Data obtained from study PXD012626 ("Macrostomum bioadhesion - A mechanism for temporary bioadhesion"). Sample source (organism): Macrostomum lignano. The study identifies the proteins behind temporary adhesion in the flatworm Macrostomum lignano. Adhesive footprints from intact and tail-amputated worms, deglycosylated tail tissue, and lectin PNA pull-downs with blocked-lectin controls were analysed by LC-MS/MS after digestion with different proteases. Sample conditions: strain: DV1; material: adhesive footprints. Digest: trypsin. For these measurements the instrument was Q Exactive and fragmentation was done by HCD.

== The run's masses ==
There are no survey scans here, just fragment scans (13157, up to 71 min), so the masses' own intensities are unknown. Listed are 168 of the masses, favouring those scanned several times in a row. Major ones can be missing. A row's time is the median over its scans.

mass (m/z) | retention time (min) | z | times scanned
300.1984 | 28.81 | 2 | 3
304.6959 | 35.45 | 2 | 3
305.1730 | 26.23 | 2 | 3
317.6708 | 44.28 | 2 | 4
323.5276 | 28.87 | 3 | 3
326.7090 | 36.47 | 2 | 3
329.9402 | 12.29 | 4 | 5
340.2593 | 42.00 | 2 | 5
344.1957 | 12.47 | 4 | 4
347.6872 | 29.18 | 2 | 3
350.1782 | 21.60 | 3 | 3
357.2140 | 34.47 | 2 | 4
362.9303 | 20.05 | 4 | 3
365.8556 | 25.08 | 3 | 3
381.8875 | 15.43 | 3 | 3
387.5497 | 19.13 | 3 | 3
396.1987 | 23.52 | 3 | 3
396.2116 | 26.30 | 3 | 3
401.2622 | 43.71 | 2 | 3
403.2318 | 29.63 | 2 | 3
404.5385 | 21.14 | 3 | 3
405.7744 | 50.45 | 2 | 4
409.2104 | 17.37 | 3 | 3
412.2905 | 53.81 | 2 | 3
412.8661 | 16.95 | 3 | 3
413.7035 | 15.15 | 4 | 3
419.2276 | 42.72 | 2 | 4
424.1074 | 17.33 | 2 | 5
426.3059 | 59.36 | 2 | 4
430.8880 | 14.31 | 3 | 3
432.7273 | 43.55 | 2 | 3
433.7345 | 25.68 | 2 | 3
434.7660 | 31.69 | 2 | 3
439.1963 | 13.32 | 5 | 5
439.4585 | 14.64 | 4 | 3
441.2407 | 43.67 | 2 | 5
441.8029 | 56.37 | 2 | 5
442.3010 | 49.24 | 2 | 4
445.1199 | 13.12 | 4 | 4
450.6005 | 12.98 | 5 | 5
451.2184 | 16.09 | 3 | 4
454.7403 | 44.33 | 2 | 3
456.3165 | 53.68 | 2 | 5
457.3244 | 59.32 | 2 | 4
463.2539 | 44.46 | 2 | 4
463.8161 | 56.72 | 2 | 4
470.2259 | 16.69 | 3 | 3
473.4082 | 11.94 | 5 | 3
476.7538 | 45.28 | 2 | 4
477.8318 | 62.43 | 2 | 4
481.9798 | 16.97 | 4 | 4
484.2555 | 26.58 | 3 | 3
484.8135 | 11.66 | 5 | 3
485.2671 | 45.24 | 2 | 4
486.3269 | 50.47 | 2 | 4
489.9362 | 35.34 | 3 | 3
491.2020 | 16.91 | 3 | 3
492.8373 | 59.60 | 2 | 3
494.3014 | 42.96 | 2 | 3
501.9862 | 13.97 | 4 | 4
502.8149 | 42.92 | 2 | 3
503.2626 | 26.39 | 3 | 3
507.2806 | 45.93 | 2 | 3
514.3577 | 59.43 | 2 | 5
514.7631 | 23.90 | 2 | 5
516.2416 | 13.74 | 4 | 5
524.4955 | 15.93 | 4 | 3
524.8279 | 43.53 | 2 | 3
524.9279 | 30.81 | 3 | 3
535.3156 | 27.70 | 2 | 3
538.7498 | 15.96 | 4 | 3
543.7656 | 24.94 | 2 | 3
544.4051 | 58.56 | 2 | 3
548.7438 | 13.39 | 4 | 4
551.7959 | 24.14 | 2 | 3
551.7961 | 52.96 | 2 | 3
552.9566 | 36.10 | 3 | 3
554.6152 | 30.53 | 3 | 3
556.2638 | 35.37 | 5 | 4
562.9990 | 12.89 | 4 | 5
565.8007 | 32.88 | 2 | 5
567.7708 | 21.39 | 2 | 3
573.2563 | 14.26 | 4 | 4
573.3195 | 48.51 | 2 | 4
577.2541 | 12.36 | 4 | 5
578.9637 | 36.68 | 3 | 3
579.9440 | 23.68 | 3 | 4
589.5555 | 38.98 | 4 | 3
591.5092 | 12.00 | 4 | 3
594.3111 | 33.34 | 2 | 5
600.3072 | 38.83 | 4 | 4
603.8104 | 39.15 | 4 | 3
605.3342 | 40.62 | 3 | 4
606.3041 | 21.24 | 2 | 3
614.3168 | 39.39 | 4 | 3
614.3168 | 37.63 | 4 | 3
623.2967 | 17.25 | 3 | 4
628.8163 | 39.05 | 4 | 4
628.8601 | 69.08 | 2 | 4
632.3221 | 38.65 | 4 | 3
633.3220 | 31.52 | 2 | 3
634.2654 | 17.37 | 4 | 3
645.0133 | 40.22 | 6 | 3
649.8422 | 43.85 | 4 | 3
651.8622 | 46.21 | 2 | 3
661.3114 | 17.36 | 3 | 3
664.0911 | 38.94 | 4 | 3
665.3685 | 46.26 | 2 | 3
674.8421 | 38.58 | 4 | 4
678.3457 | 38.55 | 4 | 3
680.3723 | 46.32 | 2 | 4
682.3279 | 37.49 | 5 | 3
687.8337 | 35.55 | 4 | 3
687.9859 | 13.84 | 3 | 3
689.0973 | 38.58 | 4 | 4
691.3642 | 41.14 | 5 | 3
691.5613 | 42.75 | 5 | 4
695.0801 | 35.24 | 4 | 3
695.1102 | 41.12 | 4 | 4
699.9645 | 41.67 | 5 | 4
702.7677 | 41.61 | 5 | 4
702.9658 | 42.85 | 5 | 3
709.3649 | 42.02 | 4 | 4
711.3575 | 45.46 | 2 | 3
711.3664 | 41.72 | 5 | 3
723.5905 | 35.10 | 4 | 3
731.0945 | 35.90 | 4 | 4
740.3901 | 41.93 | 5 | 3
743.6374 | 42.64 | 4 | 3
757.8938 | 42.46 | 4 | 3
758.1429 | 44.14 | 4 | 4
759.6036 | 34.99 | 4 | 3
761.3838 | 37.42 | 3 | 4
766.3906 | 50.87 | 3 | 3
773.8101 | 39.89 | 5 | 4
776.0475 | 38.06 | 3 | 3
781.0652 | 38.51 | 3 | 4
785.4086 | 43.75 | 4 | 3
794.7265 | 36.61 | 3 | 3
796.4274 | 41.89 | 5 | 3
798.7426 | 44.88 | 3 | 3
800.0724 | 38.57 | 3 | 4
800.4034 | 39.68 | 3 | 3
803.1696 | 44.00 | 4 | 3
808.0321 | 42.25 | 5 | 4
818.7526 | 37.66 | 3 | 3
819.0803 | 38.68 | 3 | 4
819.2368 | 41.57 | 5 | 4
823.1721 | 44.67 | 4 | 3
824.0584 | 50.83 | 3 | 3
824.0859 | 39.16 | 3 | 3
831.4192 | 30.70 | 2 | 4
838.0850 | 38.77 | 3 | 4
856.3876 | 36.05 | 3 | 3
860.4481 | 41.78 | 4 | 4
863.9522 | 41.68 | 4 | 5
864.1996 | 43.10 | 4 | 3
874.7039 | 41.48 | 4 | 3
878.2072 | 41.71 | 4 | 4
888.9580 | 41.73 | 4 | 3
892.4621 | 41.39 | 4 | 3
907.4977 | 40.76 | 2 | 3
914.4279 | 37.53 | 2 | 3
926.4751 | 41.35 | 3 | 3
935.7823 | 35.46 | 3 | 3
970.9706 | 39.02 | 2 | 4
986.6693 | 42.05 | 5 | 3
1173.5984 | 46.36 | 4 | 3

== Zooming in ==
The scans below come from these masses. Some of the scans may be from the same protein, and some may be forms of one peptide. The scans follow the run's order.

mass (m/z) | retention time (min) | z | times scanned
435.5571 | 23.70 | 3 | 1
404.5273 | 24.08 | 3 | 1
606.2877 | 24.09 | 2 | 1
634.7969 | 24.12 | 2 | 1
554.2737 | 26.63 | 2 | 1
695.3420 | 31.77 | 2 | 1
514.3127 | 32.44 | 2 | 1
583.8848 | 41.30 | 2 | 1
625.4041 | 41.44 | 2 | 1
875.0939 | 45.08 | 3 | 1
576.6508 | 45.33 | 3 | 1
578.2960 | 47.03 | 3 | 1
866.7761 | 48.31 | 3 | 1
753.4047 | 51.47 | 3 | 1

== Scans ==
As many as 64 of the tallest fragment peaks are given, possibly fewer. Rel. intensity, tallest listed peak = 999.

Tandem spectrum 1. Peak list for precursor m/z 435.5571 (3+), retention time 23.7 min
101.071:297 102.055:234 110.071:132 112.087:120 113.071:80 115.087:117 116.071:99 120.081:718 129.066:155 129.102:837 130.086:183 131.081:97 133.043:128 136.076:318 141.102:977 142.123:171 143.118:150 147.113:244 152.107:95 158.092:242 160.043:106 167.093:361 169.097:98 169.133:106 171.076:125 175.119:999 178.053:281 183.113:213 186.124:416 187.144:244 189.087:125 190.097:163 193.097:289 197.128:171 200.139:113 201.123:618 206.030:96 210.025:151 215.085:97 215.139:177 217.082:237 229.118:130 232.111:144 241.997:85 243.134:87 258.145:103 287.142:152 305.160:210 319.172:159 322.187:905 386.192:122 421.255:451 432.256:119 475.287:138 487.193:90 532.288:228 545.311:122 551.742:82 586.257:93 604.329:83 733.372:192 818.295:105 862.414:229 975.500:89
Interpreted peaks:
- 147.113: y1 +K
- 475.287: y4 +AKE
- 604.329: y5 +E
- 733.372: y6 +E
- 862.414: y7 +E
- 975.500: y8 +L
- 215.139: b2 +LT
- 129.102: y1-H2O
- 130.086: y1-NH3
- 258.145: y2-H2O
- 197.128: b2-H2O
- 187.144: a2
- 102.055: immonium E
Putative IDs:
1. LTDLEEEAKEK	0.90
Source protein: Cilia- and flagella-associated protein 45 (A0A1I8GY58)

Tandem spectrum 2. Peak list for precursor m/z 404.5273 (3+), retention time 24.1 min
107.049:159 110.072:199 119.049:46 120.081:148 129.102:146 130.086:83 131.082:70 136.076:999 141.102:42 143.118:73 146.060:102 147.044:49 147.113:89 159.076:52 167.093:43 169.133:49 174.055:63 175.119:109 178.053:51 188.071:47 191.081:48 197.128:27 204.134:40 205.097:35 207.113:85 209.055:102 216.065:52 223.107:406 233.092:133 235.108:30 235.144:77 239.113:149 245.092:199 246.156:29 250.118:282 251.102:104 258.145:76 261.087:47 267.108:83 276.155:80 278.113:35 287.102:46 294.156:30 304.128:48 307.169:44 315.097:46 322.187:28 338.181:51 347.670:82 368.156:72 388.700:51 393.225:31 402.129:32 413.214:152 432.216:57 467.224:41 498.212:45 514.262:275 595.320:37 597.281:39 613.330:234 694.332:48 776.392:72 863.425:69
Interpreted peaks:
- 147.113: y1 +K
- 276.155: y2 +E
- 413.214: y3 +H
- 207.113: y3²⁺
- 514.262: y4 +T
- 613.330: y5 +V
- 307.169: y5²⁺
- 776.392: y6 +Y
- 388.700: y6²⁺
- 863.425: y7 +S
- 432.216: y7²⁺
- 278.113: b2 +NY
- 129.102: y1-H2O
- 130.086: y1-NH3
- 258.145: y2-H2O
- 595.320: y5-H2O
- 261.087: b2-NH3
- 250.118: a2
- 131.082: internal AS-CO
- 159.076: internal AS
- 223.107: internal SY-CO
- 233.092: internal SY-H2O
- 235.108: internal YA
- 239.113: internal TH
- 251.102: internal SY
- 267.108: internal HE
- 338.181: internal VTH
- 368.156: internal THE
- 467.224: internal VTHE
- 110.072: immonium H
- 136.076: immonium Y
Putative IDs:
1. NYASYVTHEK	0.99
Source protein: Dynein light chain (BOX15_Mlig021901g1, A0A267F0U4)

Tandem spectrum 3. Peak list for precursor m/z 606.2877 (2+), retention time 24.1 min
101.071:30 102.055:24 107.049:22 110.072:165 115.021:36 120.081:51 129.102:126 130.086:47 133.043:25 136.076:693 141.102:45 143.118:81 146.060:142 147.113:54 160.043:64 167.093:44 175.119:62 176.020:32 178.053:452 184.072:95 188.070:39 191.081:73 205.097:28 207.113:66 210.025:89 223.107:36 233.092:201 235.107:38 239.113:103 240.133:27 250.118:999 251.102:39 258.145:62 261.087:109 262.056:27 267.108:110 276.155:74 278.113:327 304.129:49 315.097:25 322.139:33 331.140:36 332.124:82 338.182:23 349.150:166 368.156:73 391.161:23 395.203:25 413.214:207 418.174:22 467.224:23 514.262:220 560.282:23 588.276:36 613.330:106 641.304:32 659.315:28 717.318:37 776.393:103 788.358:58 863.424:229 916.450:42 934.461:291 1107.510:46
Same neutral mass as scan 2, in a different charge state and at about the same time. The peaks in common include scan 2's b2, y1, y2, y3, y4, y5, y6 and y7.
Interpreted peaks:
- 147.113: y1 +K
- 276.155: y2 +E
- 413.214: y3 +H
- 514.262: y4 +T
- 613.330: y5 +V
- 776.393: y6 +Y
- 863.424: y7 +S
- 934.461: y8 +A
- 278.113: b2 +NY
- 349.150: b3 +A
- 129.102: y1-H2O
- 130.086: y1-NH3
- 258.145: y2-H2O
- 395.203: y3-H2O
- 916.450: y8-H2O
- 261.087: b2-NH3
- 331.140: b3-H2O
- 332.124: b3-NH3
- 418.174: b4-H2O
- 250.118: a2
- 207.113: internal YA-CO
- 223.107: internal SY-CO
- 233.092: internal SY-H2O
- 235.107: internal YA
- 239.113: internal TH
- 251.102: internal SY
- 267.108: internal HE
- 304.129: internal YAS-H2O
- 322.139: internal YAS
- 338.182: internal VTH
- 368.156: internal THE
- 467.224: internal VTHE
- 102.055: immonium E
- 110.072: immonium H
- 136.076: immonium Y
Putative IDs:
1. NYASYVTHEK	0.99
Source protein: Dynein light chain (BOX15_Mlig021901g1, A0A267F0U4)

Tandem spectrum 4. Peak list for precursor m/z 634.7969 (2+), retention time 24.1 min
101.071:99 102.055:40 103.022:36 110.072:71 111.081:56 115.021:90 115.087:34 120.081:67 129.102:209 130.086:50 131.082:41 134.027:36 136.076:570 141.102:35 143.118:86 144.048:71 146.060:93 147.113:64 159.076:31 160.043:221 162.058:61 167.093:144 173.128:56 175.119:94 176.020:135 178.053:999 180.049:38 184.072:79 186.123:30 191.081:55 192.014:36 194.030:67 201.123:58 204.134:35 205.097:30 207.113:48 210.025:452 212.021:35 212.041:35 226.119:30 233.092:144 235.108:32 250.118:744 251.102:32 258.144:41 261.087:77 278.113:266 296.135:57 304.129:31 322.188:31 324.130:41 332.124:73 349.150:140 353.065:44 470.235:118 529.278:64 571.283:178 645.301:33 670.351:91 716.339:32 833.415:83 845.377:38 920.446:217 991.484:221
Against scan 3, the neutral mass is about 57.02 Da heavier. The peaks in common include that scan's b2, b3 and y1. Moved by the same mass: scan 3's y3 to 470.235, y4 to 571.283, y5 to 670.351, y6 to 833.415, y7 to 920.446.
Interpreted peaks:
- 147.113: y1 +K
- 470.235: y3 +H[+57.0215]E
- 571.283: y4 +T
- 670.351: y5 +V
- 833.415: y6 +Y
- 920.446: y7 +S
- 991.484: y8 +A
- 278.113: b2 +NY
- 349.150: b3 +A
- 129.102: y1-H2O
- 130.086: y1-NH3
- 258.144: y2-H2O
- 261.087: b2-NH3
- 332.124: b3-NH3
- 250.118: a2
- 131.082: internal AS-CO
- 159.076: internal AS
- 173.128: internal VT-CO
- 201.123: internal VT
- 207.113: internal YA-CO
- 233.092: internal SY-H2O
- 235.108: internal YA
- 251.102: internal SY
- 296.135: internal TH[+57.0215]
- 324.130: internal H[+57.0215]E
- 102.055: immonium E
- 110.072: immonium H
- 136.076: immonium Y
Putative IDs:
1. NYASYVTH[+57.0215]EK	0.75
Source protein: Dynein light chain (BOX15_Mlig021901g1, A0A267F0U4), if the peptide is right

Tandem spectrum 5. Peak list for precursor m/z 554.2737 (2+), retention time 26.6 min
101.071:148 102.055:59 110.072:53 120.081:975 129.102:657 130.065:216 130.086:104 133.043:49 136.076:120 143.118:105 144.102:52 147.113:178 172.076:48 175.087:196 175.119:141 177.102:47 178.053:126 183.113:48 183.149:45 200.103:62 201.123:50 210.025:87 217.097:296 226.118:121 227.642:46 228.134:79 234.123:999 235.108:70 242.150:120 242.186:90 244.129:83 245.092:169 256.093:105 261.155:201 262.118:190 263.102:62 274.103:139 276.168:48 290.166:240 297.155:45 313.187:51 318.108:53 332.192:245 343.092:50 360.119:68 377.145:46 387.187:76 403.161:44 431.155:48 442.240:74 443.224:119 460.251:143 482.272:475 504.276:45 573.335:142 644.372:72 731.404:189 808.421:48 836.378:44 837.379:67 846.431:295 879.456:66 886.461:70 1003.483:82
Interpreted peaks:
- 147.113: y1 +K
- 261.155: y2 +N
- 332.192: y3 +A
- 460.251: y4 +Q
- 573.335: y5 +L
- 644.372: y6 +A
- 731.404: y7 +S
- 846.431: y8 +D
- 262.118: b2 +NF
- 377.145: b3 +D
- 129.102: y1-H2O
- 130.086: y1-NH3
- 244.129: y2-NH3
- 442.240: y4-H2O
- 443.224: y4-NH3
- 245.092: b2-NH3
- 360.119: b3-NH3
- 234.123: a2
- 200.103: internal QA
- 235.108: internal FD-CO
- 242.150: internal LQ
- 256.093: internal DSA-H2O
- 263.102: internal FD
- 274.103: internal DSA
- 313.187: internal ALQ
- 387.187: internal DSAL
- 101.071: immonium Q
- 120.081: immonium F
Putative IDs:
1. NFDSALQANK	0.99
Source protein: Protein disulfide-isomerase (A0A1I8HRX2)

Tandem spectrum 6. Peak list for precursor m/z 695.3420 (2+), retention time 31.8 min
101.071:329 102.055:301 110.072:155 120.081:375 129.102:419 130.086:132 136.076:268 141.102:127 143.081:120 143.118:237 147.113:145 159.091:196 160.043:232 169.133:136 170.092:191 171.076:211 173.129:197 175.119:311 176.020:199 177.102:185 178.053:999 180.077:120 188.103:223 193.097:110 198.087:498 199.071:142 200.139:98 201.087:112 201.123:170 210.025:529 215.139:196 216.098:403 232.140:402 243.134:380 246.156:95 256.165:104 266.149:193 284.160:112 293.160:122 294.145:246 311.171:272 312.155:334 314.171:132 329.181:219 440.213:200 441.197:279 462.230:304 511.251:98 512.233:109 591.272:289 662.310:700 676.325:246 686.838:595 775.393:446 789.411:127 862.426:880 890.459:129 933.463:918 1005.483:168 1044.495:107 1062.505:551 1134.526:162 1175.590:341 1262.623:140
Interpreted peaks:
- 175.119: y1 +R
- 246.156: y2 +A
- 676.325: y6
- 789.411: y7 +L
- 890.459: y8 +T
- 1005.483: y9 +D
- 1134.526: y10 +E
- 143.081: b2 +AA
- 256.165: b3 +L
- 686.838: parent-NH3²⁺
- 102.055: immonium E
Putative IDs:
1. AALEDTLAETEAR	0.90

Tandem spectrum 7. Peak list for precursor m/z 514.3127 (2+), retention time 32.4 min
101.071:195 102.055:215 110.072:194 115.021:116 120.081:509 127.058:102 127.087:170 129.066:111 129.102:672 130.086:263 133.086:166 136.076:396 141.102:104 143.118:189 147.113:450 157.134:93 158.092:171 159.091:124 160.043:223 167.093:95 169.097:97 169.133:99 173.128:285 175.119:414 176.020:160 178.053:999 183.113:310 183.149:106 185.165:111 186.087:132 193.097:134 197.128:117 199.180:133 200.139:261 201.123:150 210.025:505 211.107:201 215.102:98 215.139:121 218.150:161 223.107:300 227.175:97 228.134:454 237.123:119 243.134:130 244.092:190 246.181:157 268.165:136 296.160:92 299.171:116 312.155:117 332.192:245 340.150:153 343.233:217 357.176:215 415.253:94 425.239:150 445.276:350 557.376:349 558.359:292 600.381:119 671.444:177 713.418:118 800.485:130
Interpreted peaks:
- 147.113: y1 +K
- 218.150: y2 +A
- 332.192: y3 +N
- 445.276: y4 +L
- 558.359: y5 +I
- 671.444: y6 +L
- 800.485: y7 +E
- 228.134: b2 +LN
- 357.176: b3 +E
- 129.102: y1-H2O
- 130.086: y1-NH3
- 201.123: y2-NH3
- 211.107: b2-NH3
- 340.150: b3-NH3
- 200.139: a2
- 299.171: internal LNA
- 102.055: immonium E
Putative IDs:
1. LNELILNAK	0.99
Source protein: Cilia- and flagella-associated protein 45 (A0A1I8GY58)

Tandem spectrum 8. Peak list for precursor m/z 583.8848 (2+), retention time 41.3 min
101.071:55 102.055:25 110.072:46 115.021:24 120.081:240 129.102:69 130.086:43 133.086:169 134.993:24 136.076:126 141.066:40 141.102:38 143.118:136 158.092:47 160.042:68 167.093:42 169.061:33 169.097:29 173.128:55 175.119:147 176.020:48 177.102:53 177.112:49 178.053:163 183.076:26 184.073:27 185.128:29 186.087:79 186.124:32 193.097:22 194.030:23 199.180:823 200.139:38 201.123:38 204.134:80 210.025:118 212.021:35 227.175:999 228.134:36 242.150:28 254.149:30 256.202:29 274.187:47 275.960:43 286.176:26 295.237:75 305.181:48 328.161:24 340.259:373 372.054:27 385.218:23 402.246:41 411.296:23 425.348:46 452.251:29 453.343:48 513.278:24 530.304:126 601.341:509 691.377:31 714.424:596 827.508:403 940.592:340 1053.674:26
Interpreted peaks:
- 175.119: y1 +R
- 274.187: y2 +V
- 402.246: y3 +Q
- 530.304: y4 +Q
- 601.341: y5 +A
- 714.424: y6 +I
- 827.508: y7 +L
- 940.592: y8 +L
- 1053.674: y9 +L
- 227.175: b2 +LL
- 340.259: b3 +L
- 453.343: b4 +L
- 158.092: y1-NH3
- 385.218: y3-NH3
- 513.278: y4-NH3
- 199.180: a2
- 425.348: a4
- 185.128: internal IA
- 200.139: internal QV-CO
- 228.134: internal QV
- 328.161: internal AQQ
- 411.296: internal LLIA
- 101.071: immonium Q
Putative IDs:
1. LLLLIAQQVR	0.99
Source protein: EF-hand domain-containing protein (BOX15_Mlig010687g4, A0A267FV21)

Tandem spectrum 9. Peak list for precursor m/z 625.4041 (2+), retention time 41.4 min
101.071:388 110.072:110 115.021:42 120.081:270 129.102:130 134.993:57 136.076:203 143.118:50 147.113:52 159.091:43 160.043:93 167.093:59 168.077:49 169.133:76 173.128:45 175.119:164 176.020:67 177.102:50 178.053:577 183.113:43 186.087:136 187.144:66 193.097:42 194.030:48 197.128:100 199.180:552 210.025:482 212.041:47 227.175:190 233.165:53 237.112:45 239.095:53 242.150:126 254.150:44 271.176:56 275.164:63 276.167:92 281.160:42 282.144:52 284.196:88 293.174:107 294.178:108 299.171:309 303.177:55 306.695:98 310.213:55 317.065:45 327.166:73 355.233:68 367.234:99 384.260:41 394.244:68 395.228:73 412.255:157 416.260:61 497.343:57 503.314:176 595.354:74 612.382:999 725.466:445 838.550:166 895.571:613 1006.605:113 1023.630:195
Interpreted peaks:
- 175.119: y1 +R
- 303.177: y2 +Q
- 416.260: y3 +I
- 612.382: y5 +PV
- 306.695: y5²⁺
- 725.466: y6 +I
- 838.550: y7 +I
- 895.571: y8 +G
- 1023.630: y9 +Q
- 227.175: b2 +LL
- 355.233: b3 +Q
- 412.255: b4 +G
- 595.354: y5-NH3
- 1006.605: y9-NH3
- 394.244: b4-H2O
- 395.228: b4-NH3
- 199.180: a2
- 384.260: a4
- 169.133: internal PV-CO
- 186.087: internal QG
- 197.128: internal PV
- 242.150: internal LQ
- 284.196: internal GII
- 299.171: internal LQG
- 310.213: internal IPV
- 101.071: immonium Q
Putative IDs:
1. LLQGIIPVIQR	0.99
Source protein: Uncharacterized protein (BOX15_Mlig002954g1, A0A267E5A8)

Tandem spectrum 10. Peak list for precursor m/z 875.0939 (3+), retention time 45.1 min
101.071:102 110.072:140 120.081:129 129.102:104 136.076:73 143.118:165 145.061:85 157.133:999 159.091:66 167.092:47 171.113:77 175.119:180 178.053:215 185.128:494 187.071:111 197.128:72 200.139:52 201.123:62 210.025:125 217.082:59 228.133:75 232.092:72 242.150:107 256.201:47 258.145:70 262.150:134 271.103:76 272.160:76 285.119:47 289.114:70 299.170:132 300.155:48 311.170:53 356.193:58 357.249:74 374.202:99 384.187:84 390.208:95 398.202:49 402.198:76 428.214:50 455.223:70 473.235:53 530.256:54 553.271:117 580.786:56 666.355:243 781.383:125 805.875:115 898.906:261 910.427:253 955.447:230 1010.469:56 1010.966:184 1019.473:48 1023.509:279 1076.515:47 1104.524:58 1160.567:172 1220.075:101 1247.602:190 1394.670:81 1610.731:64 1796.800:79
Interpreted peaks:
- 175.119: y1 +R
- 262.150: y2 +S
- 390.208: y3 +Q
- 553.271: y4 +Y
- 666.355: y5 +L
- 781.383: y6 +D
- 910.427: y7 +E
- 1023.509: y8 +L
- 1160.567: y9 +H
- 580.786: y9²⁺
- 1247.602: y10 +S
- 1394.670: y11 +F
- 1610.731: y13 +SE
- 805.875: y13²⁺
- 1796.800: y15 +GE
- 898.906: y15²⁺
- 955.447: y16²⁺ +L
- 1019.473: y17²⁺ +Q
- 1104.524: y19²⁺ +GL
- 1220.075: y22²⁺ +SGS
- 185.128: b2 +AL
- 272.160: b3 +S
- 473.235: b6 +GSG
- 1010.469: y17-H2O²⁺
- 1010.966: y17-NH3²⁺
- 311.170: b4-H2O
- 398.202: b5-H2O
- 455.223: b6-H2O
- 157.133: a2
- 143.118: internal GL-CO
- 145.061: internal SG
- 171.113: internal GL
- 187.071: internal GE
- 201.123: internal LS
- 217.082: internal ES
- 232.092: internal SGS
- 242.150: internal LQ
- 258.145: internal LSG
- 289.114: internal SGSG
- 299.170: internal GLQ
- 300.155: internal LGE
- 428.214: internal QLGE
- 101.071: immonium Q
- 110.072: immonium H
- 120.081: immonium F
- 136.076: immonium Y
Putative IDs:
1. ALSGSGLQLGESEFSHLEDLYQSR	0.99
Source protein: EF-hand domain-containing protein (BOX15_Mlig010687g4, A0A267FV21)

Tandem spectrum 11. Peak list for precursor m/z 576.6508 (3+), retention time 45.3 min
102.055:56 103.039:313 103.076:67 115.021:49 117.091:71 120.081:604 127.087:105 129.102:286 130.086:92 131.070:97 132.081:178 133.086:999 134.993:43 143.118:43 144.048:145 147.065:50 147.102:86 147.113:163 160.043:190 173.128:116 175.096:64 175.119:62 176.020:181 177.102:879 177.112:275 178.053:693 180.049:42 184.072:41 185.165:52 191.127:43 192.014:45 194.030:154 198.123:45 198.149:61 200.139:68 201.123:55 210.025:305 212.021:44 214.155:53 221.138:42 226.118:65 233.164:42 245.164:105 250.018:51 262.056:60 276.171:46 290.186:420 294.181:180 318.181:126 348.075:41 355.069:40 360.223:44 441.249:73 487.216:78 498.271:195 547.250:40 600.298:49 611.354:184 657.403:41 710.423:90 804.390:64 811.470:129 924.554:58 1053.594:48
Interpreted peaks:
- 147.113: y1 +K
- 294.181: y2 +F
- 441.249: y3 +F
- 498.271: y4 +G
- 611.354: y5 +I
- 710.423: y6 +V
- 811.470: y7 +T
- 924.554: y8 +I
- 1053.594: y9 +E
- 318.181: b2 +[+57.0215]-FI
- 547.250: b4 +ND
- 804.390: b6 +KE
- 129.102: y1-H2O
- 130.086: y1-NH3
- 276.171: y2-H2O
- 177.102: a1
- 290.186: a2
- 487.216: internal NDKE
- 102.055: immonium E
- 120.081: immonium F
Putative IDs:
1. [+57.0215]-FINDKEITVIGFFK	0.70
Source protein: Protein disulfide-isomerase (A0A1I8HRX2), if the peptide is right

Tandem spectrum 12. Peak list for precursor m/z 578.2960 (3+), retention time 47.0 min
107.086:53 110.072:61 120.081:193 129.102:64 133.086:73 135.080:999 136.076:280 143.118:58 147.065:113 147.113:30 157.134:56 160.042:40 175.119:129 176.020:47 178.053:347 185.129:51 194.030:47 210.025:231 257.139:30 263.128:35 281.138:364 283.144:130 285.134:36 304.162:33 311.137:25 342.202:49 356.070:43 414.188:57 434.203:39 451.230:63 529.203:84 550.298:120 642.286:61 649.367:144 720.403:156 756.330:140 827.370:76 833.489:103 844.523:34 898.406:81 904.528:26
Interpreted peaks:
- 175.119: y1 +R
- 304.162: y2 +E
- 451.230: y3 +F
- 550.298: y4 +V
- 649.367: y5 +V
- 720.403: y6 +A
- 833.489: y7 +L
- 904.528: y8 +A
- 285.134: b2 +HF
- 529.203: b4 +ED
- 642.286: b5 +L
- 756.330: b6 +N
- 827.370: b7 +A
- 414.188: b7²⁺
- 898.406: b8 +A
- 434.203: y3-NH3
- 257.139: a2
- 110.072: immonium H
- 120.081: immonium F
Putative IDs:
1. HFEDLNAALAVVFER selected as M+2	0.90
Source protein: Uncharacterized protein (BOX15_Mlig002954g1, A0A267E5A8)

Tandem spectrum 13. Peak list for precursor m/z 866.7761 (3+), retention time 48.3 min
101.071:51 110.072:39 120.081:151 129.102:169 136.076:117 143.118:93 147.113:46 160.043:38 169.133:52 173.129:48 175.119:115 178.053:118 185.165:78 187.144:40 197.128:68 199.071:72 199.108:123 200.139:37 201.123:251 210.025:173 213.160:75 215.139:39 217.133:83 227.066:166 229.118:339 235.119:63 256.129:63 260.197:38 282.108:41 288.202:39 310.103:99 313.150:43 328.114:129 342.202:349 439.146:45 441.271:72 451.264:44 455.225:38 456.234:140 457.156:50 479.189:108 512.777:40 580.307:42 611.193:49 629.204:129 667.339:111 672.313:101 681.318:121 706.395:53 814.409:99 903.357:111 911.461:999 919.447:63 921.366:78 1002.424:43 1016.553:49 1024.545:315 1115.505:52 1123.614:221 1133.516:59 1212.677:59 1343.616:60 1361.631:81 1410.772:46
Interpreted peaks:
- 175.119: y1 +R
- 288.202: y2 +L
- 451.264: y3 +Y
- 580.307: y4 +E
- 667.339: y5 +S
- 814.409: y6 +F
- 911.461: y7 +P
- 456.234: y7²⁺
- 1024.545: y8 +L
- 512.777: y8²⁺
- 1123.614: y9 +V
- 229.118: b2 +DL
- 342.202: b3 +I
- 441.271: b4 +V
- 919.447: b8
- 1361.631: b13
- 681.318: b13²⁺
- 1343.616: b13-H2O
- 672.313: b13-H2O²⁺
- 201.123: a2
- 169.133: internal VP-CO
- 185.165: internal IV-CO
- 197.128: internal VP
- 213.160: internal IV
- 235.119: internal PH
- 479.189: internal PHED
- 110.072: immonium H
- 120.081: immonium F
- 136.076: immonium Y
Putative IDs:
1. DLIVPHEDPSGNSLVLPFSEYLR selected as M+1	0.99
Source protein: Cilia- and flagella-associated protein 45 (A0A1I8GY58)

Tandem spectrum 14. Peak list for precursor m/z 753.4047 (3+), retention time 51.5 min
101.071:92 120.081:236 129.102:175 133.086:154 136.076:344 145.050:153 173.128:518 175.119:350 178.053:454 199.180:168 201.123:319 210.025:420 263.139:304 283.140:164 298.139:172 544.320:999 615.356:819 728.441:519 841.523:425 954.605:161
Interpreted peaks:
- 175.119: y1 +R
- 544.320: y5
- 615.356: y6 +A
- 728.441: y7 +I
- 841.523: y8 +L
- 954.605: y9 +L
- 201.123: b2 +SI
- 298.139: b3-H2O
- 173.128: a2
- 283.140: internal PNA
- 101.071: immonium Q
- 136.076: immonium Y
Putative IDs:
1. SIDDYPNAVGQAALLIAGLQAR selected as M+2	0.90
Source protein: Dolichyl-diphosphooligosaccharide--protein glycosyltransferase 48 kDa subunit (BOX15_Mlig024858g2, A0A267FM10)

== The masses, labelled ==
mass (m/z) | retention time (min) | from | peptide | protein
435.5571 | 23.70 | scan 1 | LTDLEEEAKEK | Cilia- and flagella-associated protein 45 (A0A1I8GY58)
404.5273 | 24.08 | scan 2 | NYASYVTHEK | Dynein light chain (A0A267F0U4)
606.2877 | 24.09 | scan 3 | NYASYVTHEK | Dynein light chain (A0A267F0U4)
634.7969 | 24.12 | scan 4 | NYASYVTH[+57.0215]EK (uncertain) | Dynein light chain (A0A267F0U4), if the peptide is right
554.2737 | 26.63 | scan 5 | NFDSALQANK | Protein disulfide-isomerase (A0A1I8HRX2)
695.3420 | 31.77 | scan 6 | AALEDTLAETEAR | -
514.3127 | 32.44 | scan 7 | LNELILNAK | Cilia- and flagella-associated protein 45 (A0A1I8GY58)
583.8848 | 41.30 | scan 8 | LLLLIAQQVR | EF-hand domain-containing protein (A0A267FV21)
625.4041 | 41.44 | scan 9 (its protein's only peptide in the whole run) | LLQGIIPVIQR | Uncharacterized protein (A0A267E5A8) (rests on one peptide)
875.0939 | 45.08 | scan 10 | ALSGSGLQLGESEFSHLEDLYQSR | EF-hand domain-containing protein (A0A267FV21)
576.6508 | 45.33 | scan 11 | [+57.0215]-FINDKEITVIGFFK (uncertain) | Protein disulfide-isomerase (A0A1I8HRX2), if the peptide is right
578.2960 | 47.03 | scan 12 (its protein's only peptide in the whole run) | HFEDLNAALAVVFER selected as M+2 | Uncharacterized protein (A0A267E5A8) (rests on one peptide)
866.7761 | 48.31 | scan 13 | DLIVPHEDPSGNSLVLPFSEYLR selected as M+1 | Cilia- and flagella-associated protein 45 (A0A1I8GY58)
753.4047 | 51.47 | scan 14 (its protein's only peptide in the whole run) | SIDDYPNAVGQAALLIAGLQAR selected as M+2 | Dolichyl-diphosphooligosaccharide--protein glycosyltransferase 48 kDa subunit (A0A267FM10) (rests on one peptide)

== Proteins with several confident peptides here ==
- Scans 1, 7 and 13: 3 peptides of Cilia- and flagella-associated protein 45 (A0A1I8GY58). These scans cover residues 129-151, 243-253 and 275-283 of its 631 residues.
- Scans 8 and 10: 2 peptides of EF-hand domain-containing protein (BOX15_Mlig010687g4, A0A267FV21). These scans cover residues 770-793 and 850-859 of its 940 residues.
- Scans 9 and 12: 2 peptides of Uncharacterized protein (BOX15_Mlig002954g1, A0A267E5A8). These scans cover residues 104-118 and 134-144 of its 146 residues.